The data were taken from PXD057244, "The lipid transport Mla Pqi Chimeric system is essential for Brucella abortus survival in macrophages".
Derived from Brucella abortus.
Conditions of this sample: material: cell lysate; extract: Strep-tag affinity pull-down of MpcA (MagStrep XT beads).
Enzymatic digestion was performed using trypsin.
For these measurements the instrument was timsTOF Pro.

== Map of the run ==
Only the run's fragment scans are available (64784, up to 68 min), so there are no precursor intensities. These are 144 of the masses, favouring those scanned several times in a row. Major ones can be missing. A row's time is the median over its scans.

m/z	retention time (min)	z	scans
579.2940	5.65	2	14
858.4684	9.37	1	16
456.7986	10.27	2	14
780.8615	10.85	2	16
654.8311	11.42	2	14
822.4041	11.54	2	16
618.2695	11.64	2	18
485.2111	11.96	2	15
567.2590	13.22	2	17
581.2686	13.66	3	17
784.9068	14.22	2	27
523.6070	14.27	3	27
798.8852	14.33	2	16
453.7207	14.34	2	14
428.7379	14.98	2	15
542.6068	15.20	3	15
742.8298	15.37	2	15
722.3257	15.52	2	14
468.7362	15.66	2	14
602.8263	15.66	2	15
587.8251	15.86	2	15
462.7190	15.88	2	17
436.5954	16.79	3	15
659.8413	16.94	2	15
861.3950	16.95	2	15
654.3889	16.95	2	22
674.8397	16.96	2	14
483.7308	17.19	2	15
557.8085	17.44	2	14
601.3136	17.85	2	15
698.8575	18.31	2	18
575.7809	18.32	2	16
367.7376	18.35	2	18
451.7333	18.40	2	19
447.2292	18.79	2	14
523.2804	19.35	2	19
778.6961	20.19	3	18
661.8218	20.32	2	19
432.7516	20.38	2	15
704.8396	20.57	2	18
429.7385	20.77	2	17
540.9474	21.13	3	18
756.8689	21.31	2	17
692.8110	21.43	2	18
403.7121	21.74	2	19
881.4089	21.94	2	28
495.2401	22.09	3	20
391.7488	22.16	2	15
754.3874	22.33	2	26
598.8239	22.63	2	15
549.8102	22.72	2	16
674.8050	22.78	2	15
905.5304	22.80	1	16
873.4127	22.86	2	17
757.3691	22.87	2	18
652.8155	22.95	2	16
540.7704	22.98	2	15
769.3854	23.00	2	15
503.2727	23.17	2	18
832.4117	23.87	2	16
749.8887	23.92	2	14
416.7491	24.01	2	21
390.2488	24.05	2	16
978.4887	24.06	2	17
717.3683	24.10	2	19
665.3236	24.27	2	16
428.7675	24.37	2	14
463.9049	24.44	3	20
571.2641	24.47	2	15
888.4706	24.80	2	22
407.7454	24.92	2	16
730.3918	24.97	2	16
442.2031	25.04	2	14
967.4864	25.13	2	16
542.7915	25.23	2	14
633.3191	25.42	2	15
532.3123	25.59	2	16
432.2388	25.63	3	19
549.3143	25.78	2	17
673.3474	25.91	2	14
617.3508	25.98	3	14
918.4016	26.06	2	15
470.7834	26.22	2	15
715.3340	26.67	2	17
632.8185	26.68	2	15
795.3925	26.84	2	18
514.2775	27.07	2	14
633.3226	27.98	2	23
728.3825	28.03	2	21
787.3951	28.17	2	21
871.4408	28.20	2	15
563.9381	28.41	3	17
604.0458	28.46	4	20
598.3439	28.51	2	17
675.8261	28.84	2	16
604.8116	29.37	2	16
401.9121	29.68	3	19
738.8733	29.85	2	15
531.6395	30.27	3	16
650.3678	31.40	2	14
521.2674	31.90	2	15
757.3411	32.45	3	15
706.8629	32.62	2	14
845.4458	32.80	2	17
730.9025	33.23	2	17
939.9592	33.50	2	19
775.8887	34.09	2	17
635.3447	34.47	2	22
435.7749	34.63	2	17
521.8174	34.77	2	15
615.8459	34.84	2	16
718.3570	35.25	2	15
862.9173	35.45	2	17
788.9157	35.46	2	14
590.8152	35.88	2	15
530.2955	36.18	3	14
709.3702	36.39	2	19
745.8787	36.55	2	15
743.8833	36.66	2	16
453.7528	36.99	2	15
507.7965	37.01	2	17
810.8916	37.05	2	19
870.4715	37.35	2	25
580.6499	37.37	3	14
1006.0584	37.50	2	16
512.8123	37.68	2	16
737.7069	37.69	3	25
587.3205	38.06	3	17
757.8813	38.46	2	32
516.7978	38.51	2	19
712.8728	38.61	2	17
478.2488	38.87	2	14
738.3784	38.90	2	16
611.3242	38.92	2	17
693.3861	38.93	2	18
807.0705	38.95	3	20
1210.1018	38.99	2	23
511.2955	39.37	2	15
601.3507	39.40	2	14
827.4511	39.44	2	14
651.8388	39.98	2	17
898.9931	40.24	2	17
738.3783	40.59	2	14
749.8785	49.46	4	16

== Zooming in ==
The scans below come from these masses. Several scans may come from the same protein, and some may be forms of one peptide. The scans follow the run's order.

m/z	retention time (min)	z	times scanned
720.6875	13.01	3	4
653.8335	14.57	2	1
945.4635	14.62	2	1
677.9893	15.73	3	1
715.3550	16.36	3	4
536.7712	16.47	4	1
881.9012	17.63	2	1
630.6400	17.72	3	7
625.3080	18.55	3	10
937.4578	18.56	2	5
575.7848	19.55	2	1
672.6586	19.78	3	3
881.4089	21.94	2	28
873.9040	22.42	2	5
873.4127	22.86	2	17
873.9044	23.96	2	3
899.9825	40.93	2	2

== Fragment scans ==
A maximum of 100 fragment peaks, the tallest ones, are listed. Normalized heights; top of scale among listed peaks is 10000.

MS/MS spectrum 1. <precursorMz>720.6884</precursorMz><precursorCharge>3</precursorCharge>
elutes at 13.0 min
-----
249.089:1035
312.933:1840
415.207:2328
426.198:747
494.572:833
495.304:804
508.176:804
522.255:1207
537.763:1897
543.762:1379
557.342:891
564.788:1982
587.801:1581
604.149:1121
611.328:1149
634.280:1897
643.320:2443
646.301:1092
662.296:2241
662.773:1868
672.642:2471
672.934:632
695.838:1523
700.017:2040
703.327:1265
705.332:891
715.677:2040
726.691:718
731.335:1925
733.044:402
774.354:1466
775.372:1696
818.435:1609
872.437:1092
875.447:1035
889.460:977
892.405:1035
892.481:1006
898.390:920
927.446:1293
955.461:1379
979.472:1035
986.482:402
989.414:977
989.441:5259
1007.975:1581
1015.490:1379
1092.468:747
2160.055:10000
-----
Sequence: NREVM(ox)GATNPANADEGTIRK
Conf.: 90%
Source protein: Nucleoside diphosphate kinase (ndk, Q57E46)
Annotated peaks:
| m/z | ion |
|---|---|
| 543.762 | b10++ |
| 557.342 | y5-NH3 |
| 643.320 | y12++ |
| 646.301 | b5 |
| 703.327 | b6 |
| 774.354 | b7 |
| 818.435 | y7 |
| 872.437 | y8-NH3 |
| 889.460 | y8 |
| 986.482 | y9-NH3 |
| 989.441 | b9 |

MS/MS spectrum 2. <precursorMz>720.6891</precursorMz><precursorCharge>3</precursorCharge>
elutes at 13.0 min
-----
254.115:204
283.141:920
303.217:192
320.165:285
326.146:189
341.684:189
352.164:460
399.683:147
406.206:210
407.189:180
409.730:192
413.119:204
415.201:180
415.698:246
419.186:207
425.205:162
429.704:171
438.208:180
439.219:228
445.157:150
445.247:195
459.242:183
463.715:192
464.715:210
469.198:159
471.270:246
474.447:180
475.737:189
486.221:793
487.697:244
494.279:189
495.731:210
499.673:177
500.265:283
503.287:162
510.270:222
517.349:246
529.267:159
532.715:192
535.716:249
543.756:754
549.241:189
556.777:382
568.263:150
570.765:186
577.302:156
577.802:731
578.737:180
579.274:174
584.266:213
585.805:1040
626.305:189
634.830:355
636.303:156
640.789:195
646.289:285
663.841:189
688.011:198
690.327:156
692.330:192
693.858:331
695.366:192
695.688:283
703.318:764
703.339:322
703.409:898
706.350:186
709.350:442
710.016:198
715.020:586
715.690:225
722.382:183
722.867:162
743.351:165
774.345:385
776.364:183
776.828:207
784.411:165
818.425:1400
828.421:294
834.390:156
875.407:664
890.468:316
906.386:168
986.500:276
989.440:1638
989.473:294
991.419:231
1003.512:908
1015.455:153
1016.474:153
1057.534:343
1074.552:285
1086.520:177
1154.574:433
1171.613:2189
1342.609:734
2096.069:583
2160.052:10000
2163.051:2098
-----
The same precursor as scan 1 and at about the same time. Shared peaks include scan 1's b5, b6, b7, b9, b10++ and y7.
Sequence: NREVM(ox)GATNPANADEGTIRK
Conf.: 99%
Source protein: Nucleoside diphosphate kinase (ndk, Q57E46)
Annotated peaks:
| m/z | ion |
|---|---|
| 283.141 | internal-NPA |
| 303.217 | y2 |
| 352.164 | b6++ |
| 438.208 | b8++ |
| 445.247 | y8++ |
| 486.221 | b9-H2O++ |
| 517.349 | y4 |
| 529.267 | y10-NH3++ |
| 543.756 | b10++ |
| 570.765 | b11-NH3++ |
| 577.302 | y11-H2O++ |
| 577.802 | y11-NH3++ |
| 579.274 | b11++ |
| 636.303 | b12++ |
| 646.289 | b5 |
| 693.858 | y13++ |
| 703.318 | b6 |
| 703.409 | y6 |
| 715.020 | prec-NH3+++ |
| 774.345 | b7 |
| 818.425 | y7 |
| 875.407 | b8 |
| 986.500 | y9-NH3 |
| 989.440 | b9 |
| 1003.512 | y9 |
| 1057.534 | y10-NH3 |
| 1074.552 | y10 |
| 1086.520 | b10 |
| 1154.574 | y11-NH3 |
| 1171.613 | y11 |
| 1342.609 | b13 |
| 2160.052 | prec |

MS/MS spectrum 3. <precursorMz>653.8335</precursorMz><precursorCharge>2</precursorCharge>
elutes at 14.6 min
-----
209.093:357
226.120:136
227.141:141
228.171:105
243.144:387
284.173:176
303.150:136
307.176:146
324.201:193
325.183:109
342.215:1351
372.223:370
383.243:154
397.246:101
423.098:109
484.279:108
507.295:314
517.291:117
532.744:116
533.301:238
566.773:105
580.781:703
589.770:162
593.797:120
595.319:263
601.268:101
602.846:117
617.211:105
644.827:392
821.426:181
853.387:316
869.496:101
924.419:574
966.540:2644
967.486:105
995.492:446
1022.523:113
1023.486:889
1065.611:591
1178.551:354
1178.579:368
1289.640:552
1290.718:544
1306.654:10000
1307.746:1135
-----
Sequence: REAEGFYAVHK
Conf.: 90%
Source protein: Nucleoside diphosphate kinase (ndk, Q57E46)
Annotated peaks:
| m/z | ion |
|---|---|
| 284.173 | y2 |
| 383.243 | y3 |
| 566.773 | y10-H2O++ |
| 580.781 | b10++ |
| 644.827 | prec-H2O++ |
| 821.426 | y7 |
| 853.387 | b7 |
| 924.419 | b8 |
| 995.492 | a9 |
| 1023.486 | b9 |
| 1306.654 | prec |
Apparently also in the isolation window: NKVPALQANPQK/2 at m/z 654.37, with b2 243.144, b3 342.215, y3 372.223, y9 966.540, y10 1065.611

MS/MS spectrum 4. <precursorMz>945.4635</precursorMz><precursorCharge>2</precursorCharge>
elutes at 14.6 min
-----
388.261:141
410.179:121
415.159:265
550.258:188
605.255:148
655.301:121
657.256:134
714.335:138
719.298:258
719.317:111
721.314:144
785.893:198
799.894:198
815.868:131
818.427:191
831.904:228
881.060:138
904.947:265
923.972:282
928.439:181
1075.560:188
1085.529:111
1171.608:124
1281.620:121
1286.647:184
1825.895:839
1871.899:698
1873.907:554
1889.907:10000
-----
Compared with scan 2, this peptide measures about 270.13 Da lighter. The peaks in common include scan 2's y7 and y11. Moved by the same mass: scan 2's b9 to 719.298 (b7 here).
Sequence: EVM(ox)GATNPANADEGTIRK
Conf.: 60%
Runners-up: another sequence or form (40%)
Source protein: Nucleoside diphosphate kinase (ndk, Q57E46), if the peptide is right
Annotated peaks:
| m/z | ion |
|---|---|
| 415.159 | b4-H2O |
| 605.255 | b6 |
| 655.301 | b7-CH4SO |
| 719.298 | b7 |
| 818.427 | y7 |
| 1171.608 | y11 |
| 1889.907 | prec |

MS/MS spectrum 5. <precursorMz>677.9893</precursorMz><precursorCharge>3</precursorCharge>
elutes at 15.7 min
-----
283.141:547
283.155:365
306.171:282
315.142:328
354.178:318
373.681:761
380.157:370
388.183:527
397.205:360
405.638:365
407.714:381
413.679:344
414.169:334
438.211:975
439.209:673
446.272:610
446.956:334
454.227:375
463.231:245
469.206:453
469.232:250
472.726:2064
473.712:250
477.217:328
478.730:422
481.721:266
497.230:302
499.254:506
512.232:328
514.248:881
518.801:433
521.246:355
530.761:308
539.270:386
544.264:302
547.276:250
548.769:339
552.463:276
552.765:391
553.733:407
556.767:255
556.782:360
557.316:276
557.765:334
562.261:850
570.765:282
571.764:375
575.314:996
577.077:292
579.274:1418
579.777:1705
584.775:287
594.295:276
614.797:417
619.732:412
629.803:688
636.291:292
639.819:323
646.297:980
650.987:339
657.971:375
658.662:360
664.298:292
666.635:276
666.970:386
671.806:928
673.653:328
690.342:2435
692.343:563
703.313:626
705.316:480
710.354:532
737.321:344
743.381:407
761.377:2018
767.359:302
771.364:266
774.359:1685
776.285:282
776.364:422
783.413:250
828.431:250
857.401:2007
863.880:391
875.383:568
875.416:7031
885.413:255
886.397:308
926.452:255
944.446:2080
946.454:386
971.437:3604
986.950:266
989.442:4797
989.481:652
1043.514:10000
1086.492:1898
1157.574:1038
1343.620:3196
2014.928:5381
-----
Against scan 1, the neutral mass is about 128.10 Da lighter. The peaks in common include scan 1's b5, b6, b7 and b9. Shifted by that mass: that scan's y7 to 690.342 (y6 here), y8 to 761.377 (y7 here).
Sequence: NREVM(ox)GATNPANADEGTIR
Conf.: 99%
Source protein: Nucleoside diphosphate kinase (ndk, Q57E46)
Annotated peaks:
| m/z | ion |
|---|---|
| 283.141 | internal-NPA |
| 315.142 | b5-NH3++ |
| 354.178 | internal-PANA |
| 438.211 | b8++ |
| 446.272 | y4 |
| 469.206 | internal-PANAD |
| 499.254 | b4 |
| 570.765 | b11-NH3++ |
| 575.314 | y5 |
| 579.274 | b11++ |
| 579.777 | b11++ iso1 |
| 629.803 | y12++ |
| 636.291 | b12++ |
| 646.297 | b5 |
| 671.806 | b13++ |
| 690.342 | y6 |
| 703.313 | b6 |
| 710.354 | b7-CH4SO |
| 743.381 | y7-H2O |
| 761.377 | y7 |
| 767.359 | y15++ |
| 774.359 | b7 |
| 857.401 | b8-H2O |
| 863.880 | b17-H2O++ |
| 875.416 | b8 |
| 946.454 | y9 |
| 971.437 | b9-H2O |
| 989.442 | b9 |
| 1043.514 | y10 |
| 1086.492 | b10 |
| 1157.574 | y11 |

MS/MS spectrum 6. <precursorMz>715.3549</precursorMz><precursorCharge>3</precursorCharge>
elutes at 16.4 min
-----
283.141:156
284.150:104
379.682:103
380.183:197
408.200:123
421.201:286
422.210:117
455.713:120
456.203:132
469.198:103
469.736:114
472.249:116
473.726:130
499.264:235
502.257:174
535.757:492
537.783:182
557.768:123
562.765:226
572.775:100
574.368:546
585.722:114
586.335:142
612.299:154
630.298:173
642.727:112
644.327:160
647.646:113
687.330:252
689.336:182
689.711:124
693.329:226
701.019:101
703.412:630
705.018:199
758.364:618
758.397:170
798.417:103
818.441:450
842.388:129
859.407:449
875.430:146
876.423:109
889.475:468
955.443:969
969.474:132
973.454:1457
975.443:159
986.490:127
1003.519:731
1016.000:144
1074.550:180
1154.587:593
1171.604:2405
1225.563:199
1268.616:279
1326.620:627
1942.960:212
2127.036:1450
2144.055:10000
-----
Against scan 1, this peptide measures about 16.00 Da lighter. Recurring here: scan 1's y7 and y8. Moved by the same mass, divided by the ion's charge: scan 1's b5 to 630.298, b6 to 687.330, b7 to 758.364, b9 to 973.454, b10++ to 535.757.
Sequence: NREVMGATNPANADEGTIRK
Conf.: 99%
Source protein: Nucleoside diphosphate kinase (ndk, Q57E46)
Annotated peaks:
| m/z | ion |
|---|---|
| 283.141 | internal-NPA |
| 379.682 | b7++ |
| 421.201 | b8-H2O++ |
| 499.264 | b4 |
| 502.257 | y9++ |
| 535.757 | b10++ |
| 537.783 | y10++ |
| 562.765 | b11-NH3++ |
| 574.368 | y5 |
| 612.299 | b5-H2O |
| 630.298 | b5 |
| 687.330 | b6 |
| 703.412 | y6 |
| 758.364 | b7 |
| 818.441 | y7 |
| 842.388 | b8-NH3 |
| 859.407 | b8 |
| 889.475 | y8 |
| 955.443 | b9-H2O |
| 973.454 | b9 |
| 986.490 | y9-NH3 |
| 1003.519 | y9 |
| 1074.550 | y10 |
| 1154.587 | y11-NH3 |
| 1171.604 | y11 |
| 1268.616 | y12-NH3 |
| 1326.620 | b13 |
| 2144.055 | prec |

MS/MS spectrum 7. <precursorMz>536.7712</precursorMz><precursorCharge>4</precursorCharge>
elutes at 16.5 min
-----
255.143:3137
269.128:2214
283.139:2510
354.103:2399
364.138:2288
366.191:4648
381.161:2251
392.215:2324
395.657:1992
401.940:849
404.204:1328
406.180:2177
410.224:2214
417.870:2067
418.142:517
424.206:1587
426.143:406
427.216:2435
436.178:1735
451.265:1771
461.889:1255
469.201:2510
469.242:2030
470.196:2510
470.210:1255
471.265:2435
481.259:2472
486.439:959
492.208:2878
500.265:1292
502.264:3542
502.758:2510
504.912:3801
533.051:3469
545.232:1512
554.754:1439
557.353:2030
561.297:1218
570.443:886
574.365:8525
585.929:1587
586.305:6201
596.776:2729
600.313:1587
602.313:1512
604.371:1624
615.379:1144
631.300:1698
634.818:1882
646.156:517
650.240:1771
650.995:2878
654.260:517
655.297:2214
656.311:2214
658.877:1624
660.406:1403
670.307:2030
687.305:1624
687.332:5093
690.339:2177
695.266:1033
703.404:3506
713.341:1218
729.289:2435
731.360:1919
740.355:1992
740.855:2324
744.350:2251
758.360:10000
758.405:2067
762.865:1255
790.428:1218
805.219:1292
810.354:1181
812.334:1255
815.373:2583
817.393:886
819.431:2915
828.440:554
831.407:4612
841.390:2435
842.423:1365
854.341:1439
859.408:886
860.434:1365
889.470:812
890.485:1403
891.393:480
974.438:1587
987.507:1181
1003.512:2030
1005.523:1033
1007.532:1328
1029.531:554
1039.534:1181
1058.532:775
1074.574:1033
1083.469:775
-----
Same neutral mass as scan 6, in a different charge state and at about the same time. The peaks in common include scan 6's b6, b7, b8, y5, y6, y8, y9 and y9++.
Sequence: NREVMGATNPANADEGTIRK
Conf.: 90%
Source protein: Nucleoside diphosphate kinase (ndk, Q57E46)
Annotated peaks:
| m/z | ion |
|---|---|
| 283.139 | internal-NPA |
| 469.201 | internal-PANAD |
| 502.264 | y9++ |
| 574.365 | y5 |
| 586.305 | y11++ |
| 634.818 | y12-NH3++ |
| 655.297 | b13-NH3++ |
| 687.332 | b6 |
| 703.404 | y6 |
| 740.355 | b7-H2O |
| 758.360 | b7 |
| 831.407 | a8 |
| 841.390 | b8-H2O |
| 859.408 | b8 |
| 889.470 | y8 |
| 1003.512 | y9 |

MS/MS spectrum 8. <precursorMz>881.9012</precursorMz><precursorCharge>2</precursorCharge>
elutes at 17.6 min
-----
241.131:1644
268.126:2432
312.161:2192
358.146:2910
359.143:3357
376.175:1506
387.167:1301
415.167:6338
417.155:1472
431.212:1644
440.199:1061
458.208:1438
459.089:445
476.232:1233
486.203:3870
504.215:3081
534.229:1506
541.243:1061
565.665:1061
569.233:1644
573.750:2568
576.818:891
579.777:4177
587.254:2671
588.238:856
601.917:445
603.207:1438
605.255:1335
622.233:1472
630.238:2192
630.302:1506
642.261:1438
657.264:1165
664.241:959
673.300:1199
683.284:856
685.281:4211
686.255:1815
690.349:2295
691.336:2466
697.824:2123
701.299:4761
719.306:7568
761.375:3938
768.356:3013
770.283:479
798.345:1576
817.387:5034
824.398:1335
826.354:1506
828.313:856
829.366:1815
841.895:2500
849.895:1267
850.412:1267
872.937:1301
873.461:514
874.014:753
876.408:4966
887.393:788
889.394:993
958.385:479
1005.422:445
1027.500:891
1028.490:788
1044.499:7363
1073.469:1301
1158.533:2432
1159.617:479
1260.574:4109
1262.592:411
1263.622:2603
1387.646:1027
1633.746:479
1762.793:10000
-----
Sequence: EVM(ox)GATNPAN(deam)ADEGTIR
Conf.: 99%
Source protein: Nucleoside diphosphate kinase (ndk, Q57E46)
Annotated peaks:
| m/z | ion |
|---|---|
| 358.146 | b3-H2O |
| 415.167 | b4-H2O |
| 486.203 | b5-H2O |
| 504.215 | b5 |
| 579.777 | y11++ |
| 587.254 | b6-H2O |
| 605.255 | b6 |
| 630.302 | y12++ |
| 690.349 | y6 |
| 701.299 | b7-H2O |
| 719.306 | b7 |
| 761.375 | y7 |
| 798.345 | b8-H2O |
| 817.387 | y16++ |
| 876.408 | y8 |
| 887.393 | b9 |
| 1044.499 | y10 |
| 1073.469 | b11 |
| 1158.533 | y11 |
| 1387.646 | y14 |
| 1633.746 | y16 |
| 1762.793 | prec |

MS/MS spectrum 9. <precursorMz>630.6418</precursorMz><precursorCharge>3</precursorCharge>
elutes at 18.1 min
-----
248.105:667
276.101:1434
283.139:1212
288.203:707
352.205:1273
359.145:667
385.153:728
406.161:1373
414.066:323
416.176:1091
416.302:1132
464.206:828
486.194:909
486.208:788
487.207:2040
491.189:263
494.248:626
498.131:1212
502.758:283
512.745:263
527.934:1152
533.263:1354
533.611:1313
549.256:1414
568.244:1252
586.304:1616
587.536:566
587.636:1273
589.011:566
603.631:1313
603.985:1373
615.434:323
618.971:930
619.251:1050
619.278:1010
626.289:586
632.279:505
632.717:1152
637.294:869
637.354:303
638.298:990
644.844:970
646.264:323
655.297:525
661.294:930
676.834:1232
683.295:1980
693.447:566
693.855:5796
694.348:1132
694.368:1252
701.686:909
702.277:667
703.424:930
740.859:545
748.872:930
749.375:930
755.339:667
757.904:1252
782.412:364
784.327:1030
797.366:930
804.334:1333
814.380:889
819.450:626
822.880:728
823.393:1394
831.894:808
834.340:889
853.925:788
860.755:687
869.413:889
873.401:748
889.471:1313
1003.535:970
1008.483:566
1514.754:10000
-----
Against scan 8, this peptide measures about 127.12 Da heavier. Shifted by that mass, divided by the ion's charge: that scan's y8 to 1003.535 (y9 here), y12++ to 693.855 (y13++ here), y14 to 1514.754 (y15 here).
Sequence: EVM(ox)GATNPANADEGTIRK
Conf.: 90%
Source protein: Nucleoside diphosphate kinase (ndk, Q57E46)
Annotated peaks:
| m/z | ion |
|---|---|
| 276.101 | internal-M(ox)GA |
| 283.139 | internal-NPA |
| 352.205 | y6++ |
| 416.302 | y3 |
| 486.208 | b5-H2O |
| 586.304 | y11++ |
| 693.855 | y13++ |
| 702.277 | b7-NH3 |
| 703.424 | y6 |
| 748.872 | y15-H2O++ |
| 749.375 | y15-NH3++ |
| 822.880 | y16-NH3++ |
| 823.393 | b9-CH4SO |
| 889.471 | y8 |
| 1003.535 | y9 |
| 1008.483 | b11-CH4SO |
| 1514.754 | y15 |

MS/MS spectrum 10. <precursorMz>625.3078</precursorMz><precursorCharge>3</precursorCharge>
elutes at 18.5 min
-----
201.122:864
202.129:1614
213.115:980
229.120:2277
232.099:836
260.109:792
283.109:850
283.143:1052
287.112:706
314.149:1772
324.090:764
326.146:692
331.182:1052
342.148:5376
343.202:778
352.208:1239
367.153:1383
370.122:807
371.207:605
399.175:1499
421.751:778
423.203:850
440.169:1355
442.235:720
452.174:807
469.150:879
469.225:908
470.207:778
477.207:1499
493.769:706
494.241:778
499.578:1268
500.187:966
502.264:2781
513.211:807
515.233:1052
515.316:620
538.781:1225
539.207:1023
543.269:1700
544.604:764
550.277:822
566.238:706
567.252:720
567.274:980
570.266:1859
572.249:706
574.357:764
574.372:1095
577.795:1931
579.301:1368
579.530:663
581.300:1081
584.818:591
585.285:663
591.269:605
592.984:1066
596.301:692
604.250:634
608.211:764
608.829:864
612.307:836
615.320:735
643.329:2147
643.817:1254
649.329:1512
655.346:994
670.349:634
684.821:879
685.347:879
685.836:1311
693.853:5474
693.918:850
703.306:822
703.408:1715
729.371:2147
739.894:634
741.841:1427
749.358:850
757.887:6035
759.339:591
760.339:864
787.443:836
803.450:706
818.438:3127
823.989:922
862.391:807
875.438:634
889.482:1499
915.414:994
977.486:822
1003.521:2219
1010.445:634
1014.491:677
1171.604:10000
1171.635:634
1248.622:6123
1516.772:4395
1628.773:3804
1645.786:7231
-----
Compared with scan 9, the neutral mass is about 16.00 Da lighter. Shared peaks include that scan's y6, y6++, y8, y9 and y13++.
Sequence: EVMGATNPANADEGTIRK
Conf.: 99%
Source protein: Nucleoside diphosphate kinase (ndk, Q57E46)
Annotated peaks:
| m/z | ion |
|---|---|
| 201.122 | a2 |
| 229.120 | b2 |
| 342.148 | b3-H2O |
| 343.202 | y6-H2O++ |
| 352.208 | y6++ |
| 399.175 | b4-H2O |
| 470.207 | b5-H2O |
| 502.264 | y9++ |
| 574.372 | y5 |
| 577.795 | y11-NH3++ |
| 643.329 | y12++ |
| 685.347 | y13-NH3++ |
| 693.853 | y13++ |
| 703.306 | b7 |
| 703.408 | y6 |
| 729.371 | y14++ |
| 749.358 | y15-NH3++ |
| 757.887 | y15++ |
| 818.438 | y7 |
| 889.482 | y8 |
| 1003.521 | y9 |
| 1171.604 | y11 |
| 1628.773 | y16-NH3 |
| 1645.786 | y16 |

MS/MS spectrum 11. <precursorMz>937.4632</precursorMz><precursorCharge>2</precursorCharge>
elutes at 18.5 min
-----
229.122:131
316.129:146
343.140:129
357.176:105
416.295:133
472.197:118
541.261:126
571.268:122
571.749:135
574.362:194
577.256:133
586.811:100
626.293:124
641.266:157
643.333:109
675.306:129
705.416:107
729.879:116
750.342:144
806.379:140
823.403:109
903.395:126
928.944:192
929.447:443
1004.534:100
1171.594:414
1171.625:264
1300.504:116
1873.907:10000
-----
Same neutral mass as scan 10, in a different charge state and at about the same time. Shared peaks include scan 10's b2, y5, y11 and y12++.
Sequence: EVMGATNPANADEGTIRK
Conf.: 90%
Source protein: Nucleoside diphosphate kinase (ndk, Q57E46)
Annotated peaks:
| m/z | ion |
|---|---|
| 229.122 | b2 |
| 416.295 | y3 |
| 574.362 | y5 |
| 643.333 | y12++ |
| 823.403 | y16++ |
| 928.944 | prec-NH3++ |
| 1171.594 | y11 |
| 1873.907 | prec |

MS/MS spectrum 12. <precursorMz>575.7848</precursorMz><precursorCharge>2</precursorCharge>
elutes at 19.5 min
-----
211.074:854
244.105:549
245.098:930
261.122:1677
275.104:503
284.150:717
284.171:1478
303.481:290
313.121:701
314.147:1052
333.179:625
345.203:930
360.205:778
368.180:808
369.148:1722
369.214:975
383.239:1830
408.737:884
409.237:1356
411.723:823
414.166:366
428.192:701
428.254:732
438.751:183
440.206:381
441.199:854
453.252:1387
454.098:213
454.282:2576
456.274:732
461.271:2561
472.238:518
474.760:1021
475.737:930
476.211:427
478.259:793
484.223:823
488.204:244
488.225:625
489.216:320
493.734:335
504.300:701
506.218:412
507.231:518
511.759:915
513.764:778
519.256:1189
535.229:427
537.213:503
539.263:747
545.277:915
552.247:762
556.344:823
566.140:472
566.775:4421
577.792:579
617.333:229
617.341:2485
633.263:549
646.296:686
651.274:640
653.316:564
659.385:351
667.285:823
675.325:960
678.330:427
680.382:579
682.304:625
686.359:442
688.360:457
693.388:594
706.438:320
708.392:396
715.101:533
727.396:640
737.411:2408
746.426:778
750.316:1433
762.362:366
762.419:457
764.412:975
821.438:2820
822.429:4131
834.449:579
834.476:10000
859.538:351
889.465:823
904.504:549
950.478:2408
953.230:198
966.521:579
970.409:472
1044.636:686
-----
Against scan 3, this peptide measures about 156.10 Da lighter. Shared peaks include that scan's y2, y3 and y7.
Sequence: EAEGFYAVHK
Conf.: 90%
Source protein: Nucleoside diphosphate kinase (ndk, Q57E46)
Annotated peaks:
| m/z | ion |
|---|---|
| 284.171 | y2 |
| 369.148 | b4-H2O |
| 383.239 | y3 |
| 454.282 | y4 |
| 475.737 | y8++ |
| 566.775 | prec-H2O++ |
| 617.341 | y5 |
| 750.316 | b7-H2O |
| 764.412 | y6 |
| 821.438 | y7 |
| 950.478 | y8 |

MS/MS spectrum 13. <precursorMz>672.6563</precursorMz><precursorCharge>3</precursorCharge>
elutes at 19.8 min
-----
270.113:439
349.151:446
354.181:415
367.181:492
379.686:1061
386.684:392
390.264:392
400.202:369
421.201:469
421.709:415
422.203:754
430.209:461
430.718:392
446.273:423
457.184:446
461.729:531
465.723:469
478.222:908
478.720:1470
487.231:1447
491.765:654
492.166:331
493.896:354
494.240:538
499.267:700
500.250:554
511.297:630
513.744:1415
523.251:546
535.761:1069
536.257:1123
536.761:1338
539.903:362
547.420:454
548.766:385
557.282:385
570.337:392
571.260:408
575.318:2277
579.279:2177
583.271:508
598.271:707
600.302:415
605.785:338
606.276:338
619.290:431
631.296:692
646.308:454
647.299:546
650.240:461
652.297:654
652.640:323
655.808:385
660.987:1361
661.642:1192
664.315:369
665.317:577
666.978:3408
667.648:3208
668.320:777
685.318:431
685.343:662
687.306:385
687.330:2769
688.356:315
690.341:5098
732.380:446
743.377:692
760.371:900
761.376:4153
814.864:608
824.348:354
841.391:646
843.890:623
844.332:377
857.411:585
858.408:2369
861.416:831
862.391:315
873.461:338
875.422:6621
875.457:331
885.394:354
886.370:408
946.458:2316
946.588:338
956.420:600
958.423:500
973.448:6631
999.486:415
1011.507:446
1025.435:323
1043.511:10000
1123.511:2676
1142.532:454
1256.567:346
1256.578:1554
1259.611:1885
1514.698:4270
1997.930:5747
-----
Against scan 5, the neutral mass is about 16.00 Da lighter. Shared peaks include that scan's b4, y4, y5, y6, y7, y9 and y10. Moved by the same mass, divided by the ion's charge: scan 5's b6 to 687.330, b8++ to 430.209, b9 to 973.448.
Sequence: NREVMGATNPANADEGTIR
Conf.: 99%
Source protein: Nucleoside diphosphate kinase (ndk, Q57E46)
Annotated peaks:
| m/z | ion |
|---|---|
| 379.686 | b7++ |
| 421.201 | b8-H2O++ |
| 430.209 | b8++ |
| 446.273 | y4 |
| 478.222 | b9-H2O++ |
| 478.720 | b9-NH3++ |
| 487.231 | b9++ |
| 499.267 | b4 |
| 513.744 | y10-NH3++ |
| 535.761 | b10++ |
| 575.318 | y5 |
| 579.279 | y11++ |
| 619.290 | b12-H2O++ |
| 665.317 | y13++ |
| 666.978 | prec-NH3+++ |
| 685.318 | y14-NH3++ |
| 687.330 | b6 |
| 690.341 | y6 |
| 743.377 | y7-H2O |
| 761.376 | y7 |
| 841.391 | b8-H2O |
| 857.411 | y8-H2O |
| 858.408 | y8-NH3 |
| 875.422 | y8 |
| 946.458 | y9 |
| 956.420 | b9-NH3 |
| 973.448 | b9 |
| 1043.511 | y10 |
| 1123.511 | b11-H2O |

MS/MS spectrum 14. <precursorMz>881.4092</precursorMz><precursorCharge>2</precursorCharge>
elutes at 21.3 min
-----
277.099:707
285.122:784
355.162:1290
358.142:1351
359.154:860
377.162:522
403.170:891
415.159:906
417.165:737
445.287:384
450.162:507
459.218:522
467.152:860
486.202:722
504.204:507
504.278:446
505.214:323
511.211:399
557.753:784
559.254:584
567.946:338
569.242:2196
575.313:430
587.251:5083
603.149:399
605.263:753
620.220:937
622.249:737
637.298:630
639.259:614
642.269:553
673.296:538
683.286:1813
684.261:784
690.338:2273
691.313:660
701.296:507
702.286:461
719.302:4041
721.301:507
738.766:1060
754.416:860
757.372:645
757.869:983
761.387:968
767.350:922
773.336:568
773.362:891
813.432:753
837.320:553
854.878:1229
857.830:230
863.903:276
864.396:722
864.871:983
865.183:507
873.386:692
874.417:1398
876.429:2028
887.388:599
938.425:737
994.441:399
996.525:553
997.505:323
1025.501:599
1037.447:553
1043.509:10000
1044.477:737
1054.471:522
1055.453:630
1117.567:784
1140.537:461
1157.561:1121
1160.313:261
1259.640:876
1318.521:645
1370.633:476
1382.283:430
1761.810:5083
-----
Relative to scan 8, this peptide measures about 0.98 Da lighter. Recurring here: that scan's b5, b6, b7, b9, y6 and y7. Shifted by that mass: scan 8's y10 to 1043.509, y11 to 1157.561.
Sequence: EVM(ox)GATNPANADEGTIR
Conf.: 99%
Source protein: Nucleoside diphosphate kinase (ndk, Q57E46)
Annotated peaks:
| m/z | ion |
|---|---|
| 358.142 | b3-H2O |
| 415.159 | b4-H2O |
| 486.202 | b5-H2O |
| 504.204 | b5 |
| 575.313 | y5 |
| 587.251 | b6-H2O |
| 605.263 | b6 |
| 690.338 | y6 |
| 701.296 | b7-H2O |
| 702.286 | b7-NH3 |
| 719.302 | b7 |
| 761.387 | y7 |
| 767.350 | y15++ |
| 887.388 | b9 |
| 1025.501 | y10-H2O |
| 1043.509 | y10 |
| 1054.471 | b11-H2O |
| 1055.453 | b11-NH3 |
| 1140.537 | y11-NH3 |
| 1157.561 | y11 |
| 1761.810 | prec |

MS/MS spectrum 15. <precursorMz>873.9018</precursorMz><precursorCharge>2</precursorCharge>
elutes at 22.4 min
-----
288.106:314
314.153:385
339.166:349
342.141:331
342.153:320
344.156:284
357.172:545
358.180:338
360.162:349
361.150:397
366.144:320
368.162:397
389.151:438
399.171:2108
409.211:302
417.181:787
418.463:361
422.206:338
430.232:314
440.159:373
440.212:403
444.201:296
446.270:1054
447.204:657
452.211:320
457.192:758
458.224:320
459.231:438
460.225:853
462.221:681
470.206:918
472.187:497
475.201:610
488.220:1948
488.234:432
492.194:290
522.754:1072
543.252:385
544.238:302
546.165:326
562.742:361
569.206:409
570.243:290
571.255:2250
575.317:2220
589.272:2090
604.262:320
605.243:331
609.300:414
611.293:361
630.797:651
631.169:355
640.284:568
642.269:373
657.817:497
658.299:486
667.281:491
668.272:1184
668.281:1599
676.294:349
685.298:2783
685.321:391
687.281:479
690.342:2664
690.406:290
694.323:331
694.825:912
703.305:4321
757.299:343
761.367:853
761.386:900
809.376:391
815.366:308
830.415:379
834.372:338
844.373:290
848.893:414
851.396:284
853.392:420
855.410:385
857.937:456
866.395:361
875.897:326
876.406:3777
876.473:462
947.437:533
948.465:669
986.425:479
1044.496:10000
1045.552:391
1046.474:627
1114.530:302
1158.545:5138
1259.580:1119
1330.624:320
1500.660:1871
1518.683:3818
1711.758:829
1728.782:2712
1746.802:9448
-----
Relative to scan 8, this peptide measures about 16.00 Da lighter. The peaks in common include that scan's y6, y7, y8, y10 and y11. Moved by the same mass, divided by the ion's charge: that scan's b5 to 488.220, b7 to 703.305, y16++ to 809.376.
Sequence: EVMGATNPAN(deam)ADEGTIR
Conf.: 99%
Source protein: Nucleoside diphosphate kinase (ndk, Q57E46)
Annotated peaks:
| m/z | ion |
|---|---|
| 342.153 | b3-H2O |
| 344.156 | internal-GATN |
| 360.162 | b3 |
| 399.171 | b4-H2O |
| 417.181 | b4 |
| 446.270 | y4 |
| 460.225 | a5 |
| 470.206 | b5-H2O |
| 488.220 | b5 |
| 522.754 | y10++ |
| 571.255 | b6-H2O |
| 575.317 | y5 |
| 589.272 | b6 |
| 685.298 | b7-H2O |
| 685.321 | y14-H2O++ |
| 690.342 | y6 |
| 694.323 | y14++ |
| 703.305 | b7 |
| 761.386 | y7 |
| 809.376 | y16++ |
| 853.392 | b9-H2O |
| 876.406 | y8 |
| 947.437 | y9 |
| 986.425 | b10 |
| 1044.496 | y10 |
| 1158.545 | y11 |
| 1259.580 | y12 |
| 1330.624 | y13 |
| 1500.660 | y15-H2O |
| 1518.683 | y15 |
| 1746.802 | prec |

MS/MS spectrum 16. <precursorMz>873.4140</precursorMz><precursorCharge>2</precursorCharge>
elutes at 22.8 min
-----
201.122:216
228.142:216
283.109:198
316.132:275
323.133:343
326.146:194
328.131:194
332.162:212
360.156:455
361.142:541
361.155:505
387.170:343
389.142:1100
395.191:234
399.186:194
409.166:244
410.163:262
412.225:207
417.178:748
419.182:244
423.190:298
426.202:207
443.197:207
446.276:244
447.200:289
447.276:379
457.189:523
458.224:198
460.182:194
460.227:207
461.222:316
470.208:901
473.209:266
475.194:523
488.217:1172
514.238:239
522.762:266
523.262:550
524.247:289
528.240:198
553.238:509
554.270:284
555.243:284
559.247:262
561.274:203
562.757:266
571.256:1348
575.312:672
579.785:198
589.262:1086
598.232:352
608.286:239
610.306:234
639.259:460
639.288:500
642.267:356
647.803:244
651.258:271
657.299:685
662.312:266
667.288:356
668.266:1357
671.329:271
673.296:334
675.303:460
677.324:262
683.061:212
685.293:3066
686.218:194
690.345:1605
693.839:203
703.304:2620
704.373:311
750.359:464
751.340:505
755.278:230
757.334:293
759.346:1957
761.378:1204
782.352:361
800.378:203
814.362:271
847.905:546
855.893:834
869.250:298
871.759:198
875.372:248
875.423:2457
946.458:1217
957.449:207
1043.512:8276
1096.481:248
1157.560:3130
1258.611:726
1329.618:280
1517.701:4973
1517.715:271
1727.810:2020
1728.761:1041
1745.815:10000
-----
Compared with scan 15, the neutral mass is about 0.98 Da lighter. Recurring here: scan 15's b4, b5, b6, b7, y4, y5, y6 and y7. Shifted by that mass: that scan's y8 to 875.423, y9 to 946.458, y10 to 1043.512, y11 to 1157.560, y12 to 1258.611.
Sequence: EVMGATNPANADEGTIR
Conf.: 99%
Source protein: Nucleoside diphosphate kinase (ndk, Q57E46)
Annotated peaks:
| m/z | ion |
|---|---|
| 201.122 | a2 |
| 332.162 | a3 |
| 360.156 | b3 |
| 361.155 | internal-MGAT |
| 417.178 | b4 |
| 446.276 | y4 |
| 470.208 | b5-H2O |
| 488.217 | b5 |
| 571.256 | b6-H2O |
| 575.312 | y5 |
| 589.262 | b6 |
| 685.293 | b7-H2O |
| 690.345 | y6 |
| 693.839 | y14++ |
| 703.304 | b7 |
| 750.359 | y15-H2O++ |
| 759.346 | y15++ |
| 761.378 | y7 |
| 782.352 | b8-H2O |
| 800.378 | y16-NH3++ |
| 875.423 | y8 |
| 946.458 | y9 |
| 1043.512 | y10 |
| 1157.560 | y11 |
| 1258.611 | y12 |
| 1329.618 | y13 |
| 1517.701 | y15 |
| 1745.815 | prec |

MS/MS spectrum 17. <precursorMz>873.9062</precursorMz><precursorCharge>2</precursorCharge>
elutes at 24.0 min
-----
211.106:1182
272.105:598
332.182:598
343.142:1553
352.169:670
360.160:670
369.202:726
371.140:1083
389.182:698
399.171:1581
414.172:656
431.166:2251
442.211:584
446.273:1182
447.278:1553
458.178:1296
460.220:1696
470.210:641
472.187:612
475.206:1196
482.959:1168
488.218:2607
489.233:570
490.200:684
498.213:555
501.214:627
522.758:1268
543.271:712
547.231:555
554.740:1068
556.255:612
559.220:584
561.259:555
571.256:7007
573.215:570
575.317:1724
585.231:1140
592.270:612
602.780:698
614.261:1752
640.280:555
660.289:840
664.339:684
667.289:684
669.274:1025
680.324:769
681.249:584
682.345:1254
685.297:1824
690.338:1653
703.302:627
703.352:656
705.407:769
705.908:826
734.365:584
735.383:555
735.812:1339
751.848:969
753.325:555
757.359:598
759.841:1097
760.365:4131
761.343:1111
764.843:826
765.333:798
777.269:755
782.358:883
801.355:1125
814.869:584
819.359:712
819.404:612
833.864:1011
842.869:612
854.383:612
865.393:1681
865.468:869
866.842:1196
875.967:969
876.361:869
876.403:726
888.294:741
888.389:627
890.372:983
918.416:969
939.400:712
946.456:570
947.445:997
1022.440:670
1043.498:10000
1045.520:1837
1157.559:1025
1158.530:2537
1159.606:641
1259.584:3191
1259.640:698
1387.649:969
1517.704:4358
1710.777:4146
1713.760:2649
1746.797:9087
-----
The same precursor as scan 15, but 2 min later. Recurring here: scan 15's y4, y5, y6, y8, y9, y10++, y11 and y12.
Sequence: EVMGATNPAN(deam)ADEGTIR
Conf.: 85%
Runners-up: EVMGATN(deam)PANADEGTIR (10%)
Positional isomers that this scan does not fully resolve.
Source protein: Nucleoside diphosphate kinase (ndk, Q57E46)
Annotated peaks for the leading candidate:
| m/z | ion |
|---|---|
| 211.106 | b2-H2O |
| 360.160 | b3 |
| 399.171 | b4-H2O |
| 446.273 | y4 |
| 460.220 | a5 |
| 470.210 | b5-H2O |
| 488.218 | b5 |
| 522.758 | y10++ |
| 571.256 | b6-H2O |
| 575.317 | y5 |
| 685.297 | b7-H2O |
| 690.338 | y6 |
| 703.302 | b7 |
| 759.841 | y15++ |
| 782.358 | b8-H2O |
| 854.383 | b9-NH3 |
| 865.393 | prec-NH3++ |
| 876.403 | y8 |
| 947.445 | y9 |
| 1158.530 | y11 |
| 1259.584 | y12 |
| 1387.649 | y14 |
| 1746.797 | prec |

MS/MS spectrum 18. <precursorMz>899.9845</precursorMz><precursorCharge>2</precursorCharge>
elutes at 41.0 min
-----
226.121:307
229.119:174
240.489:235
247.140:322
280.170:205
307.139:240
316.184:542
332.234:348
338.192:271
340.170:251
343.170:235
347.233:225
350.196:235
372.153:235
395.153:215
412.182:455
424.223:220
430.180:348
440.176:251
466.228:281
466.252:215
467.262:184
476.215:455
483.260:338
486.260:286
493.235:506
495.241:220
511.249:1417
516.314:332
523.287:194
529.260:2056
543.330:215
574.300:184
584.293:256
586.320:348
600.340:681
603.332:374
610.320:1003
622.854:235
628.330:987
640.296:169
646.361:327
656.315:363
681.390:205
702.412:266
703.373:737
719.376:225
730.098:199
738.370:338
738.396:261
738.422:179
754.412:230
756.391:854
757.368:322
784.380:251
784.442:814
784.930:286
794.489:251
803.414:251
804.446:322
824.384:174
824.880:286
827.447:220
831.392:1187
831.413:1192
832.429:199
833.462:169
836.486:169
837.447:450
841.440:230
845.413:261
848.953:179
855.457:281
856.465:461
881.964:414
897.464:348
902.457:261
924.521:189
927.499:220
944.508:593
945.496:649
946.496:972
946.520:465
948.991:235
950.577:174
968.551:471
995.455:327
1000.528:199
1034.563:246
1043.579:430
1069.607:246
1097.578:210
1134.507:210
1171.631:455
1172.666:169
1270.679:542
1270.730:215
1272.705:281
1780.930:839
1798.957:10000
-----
Sequence: SSGPTVVQVLEGENAIAK
Conf.: 99%
Source protein: Nucleoside diphosphate kinase (ndk, Q57E46)
Annotated peaks:
| m/z | ion |
|---|---|
| 372.153 | internal-GENA |
| 412.182 | b5-H2O |
| 511.249 | b6-H2O |
| 516.314 | y5 |
| 529.260 | b6 |
| 586.320 | y11++ |
| 610.320 | b7-H2O |
| 628.330 | b7 |
| 738.370 | b8-H2O |
| 756.391 | b8 |
| 784.442 | y15++ |
| 804.446 | y16-NH3++ |
| 831.413 | y8 |
| 837.447 | b9-H2O |
| 855.457 | b9 |
| 856.465 | y17++ |
| 944.508 | y9 |
| 968.551 | b10 |
| 1043.579 | y10 |
| 1097.578 | b11 |
| 1171.631 | y11 |
| 1270.679 | y12 |
| 1798.957 | prec |

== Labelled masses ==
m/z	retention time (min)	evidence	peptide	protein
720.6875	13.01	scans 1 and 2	NREVM(ox)GATNPANADEGTIRK	ndk
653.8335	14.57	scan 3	REAEGFYAVHK	ndk
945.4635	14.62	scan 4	EVM(ox)GATNPANADEGTIRK (uncertain)	ndk, if the peptide is right
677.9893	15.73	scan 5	NREVM(ox)GATNPANADEGTIR	ndk
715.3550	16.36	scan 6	NREVMGATNPANADEGTIRK	ndk
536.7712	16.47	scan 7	NREVMGATNPANADEGTIRK	ndk
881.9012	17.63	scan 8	EVM(ox)GATNPAN(deam)ADEGTIR	ndk
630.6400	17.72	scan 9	EVM(ox)GATNPANADEGTIRK	ndk
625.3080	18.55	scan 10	EVMGATNPANADEGTIRK	ndk
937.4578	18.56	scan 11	EVMGATNPANADEGTIRK	ndk
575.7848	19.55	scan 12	EAEGFYAVHK	ndk
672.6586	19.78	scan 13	NREVMGATNPANADEGTIR	ndk
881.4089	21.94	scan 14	EVM(ox)GATNPANADEGTIR	ndk
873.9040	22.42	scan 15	EVMGATNPAN(deam)ADEGTIR	ndk
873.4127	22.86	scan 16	EVMGATNPANADEGTIR	ndk
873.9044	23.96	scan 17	EVMGATNPAN(deam)ADEGTIR (site uncertain)	ndk
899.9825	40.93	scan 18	SSGPTVVQVLEGENAIAK	ndk

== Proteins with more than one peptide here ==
- Scans 1, 2, 3, 5, 6, 7, 8, 9, 10, 11, 12, 13, 14, 15, 16, 17 and 18: 7 peptides of Nucleoside diphosphate kinase (ndk, Q57E46). These scans cover residues 45-55 and 68-105 of its 140 residues. Scan 4 may belong here too.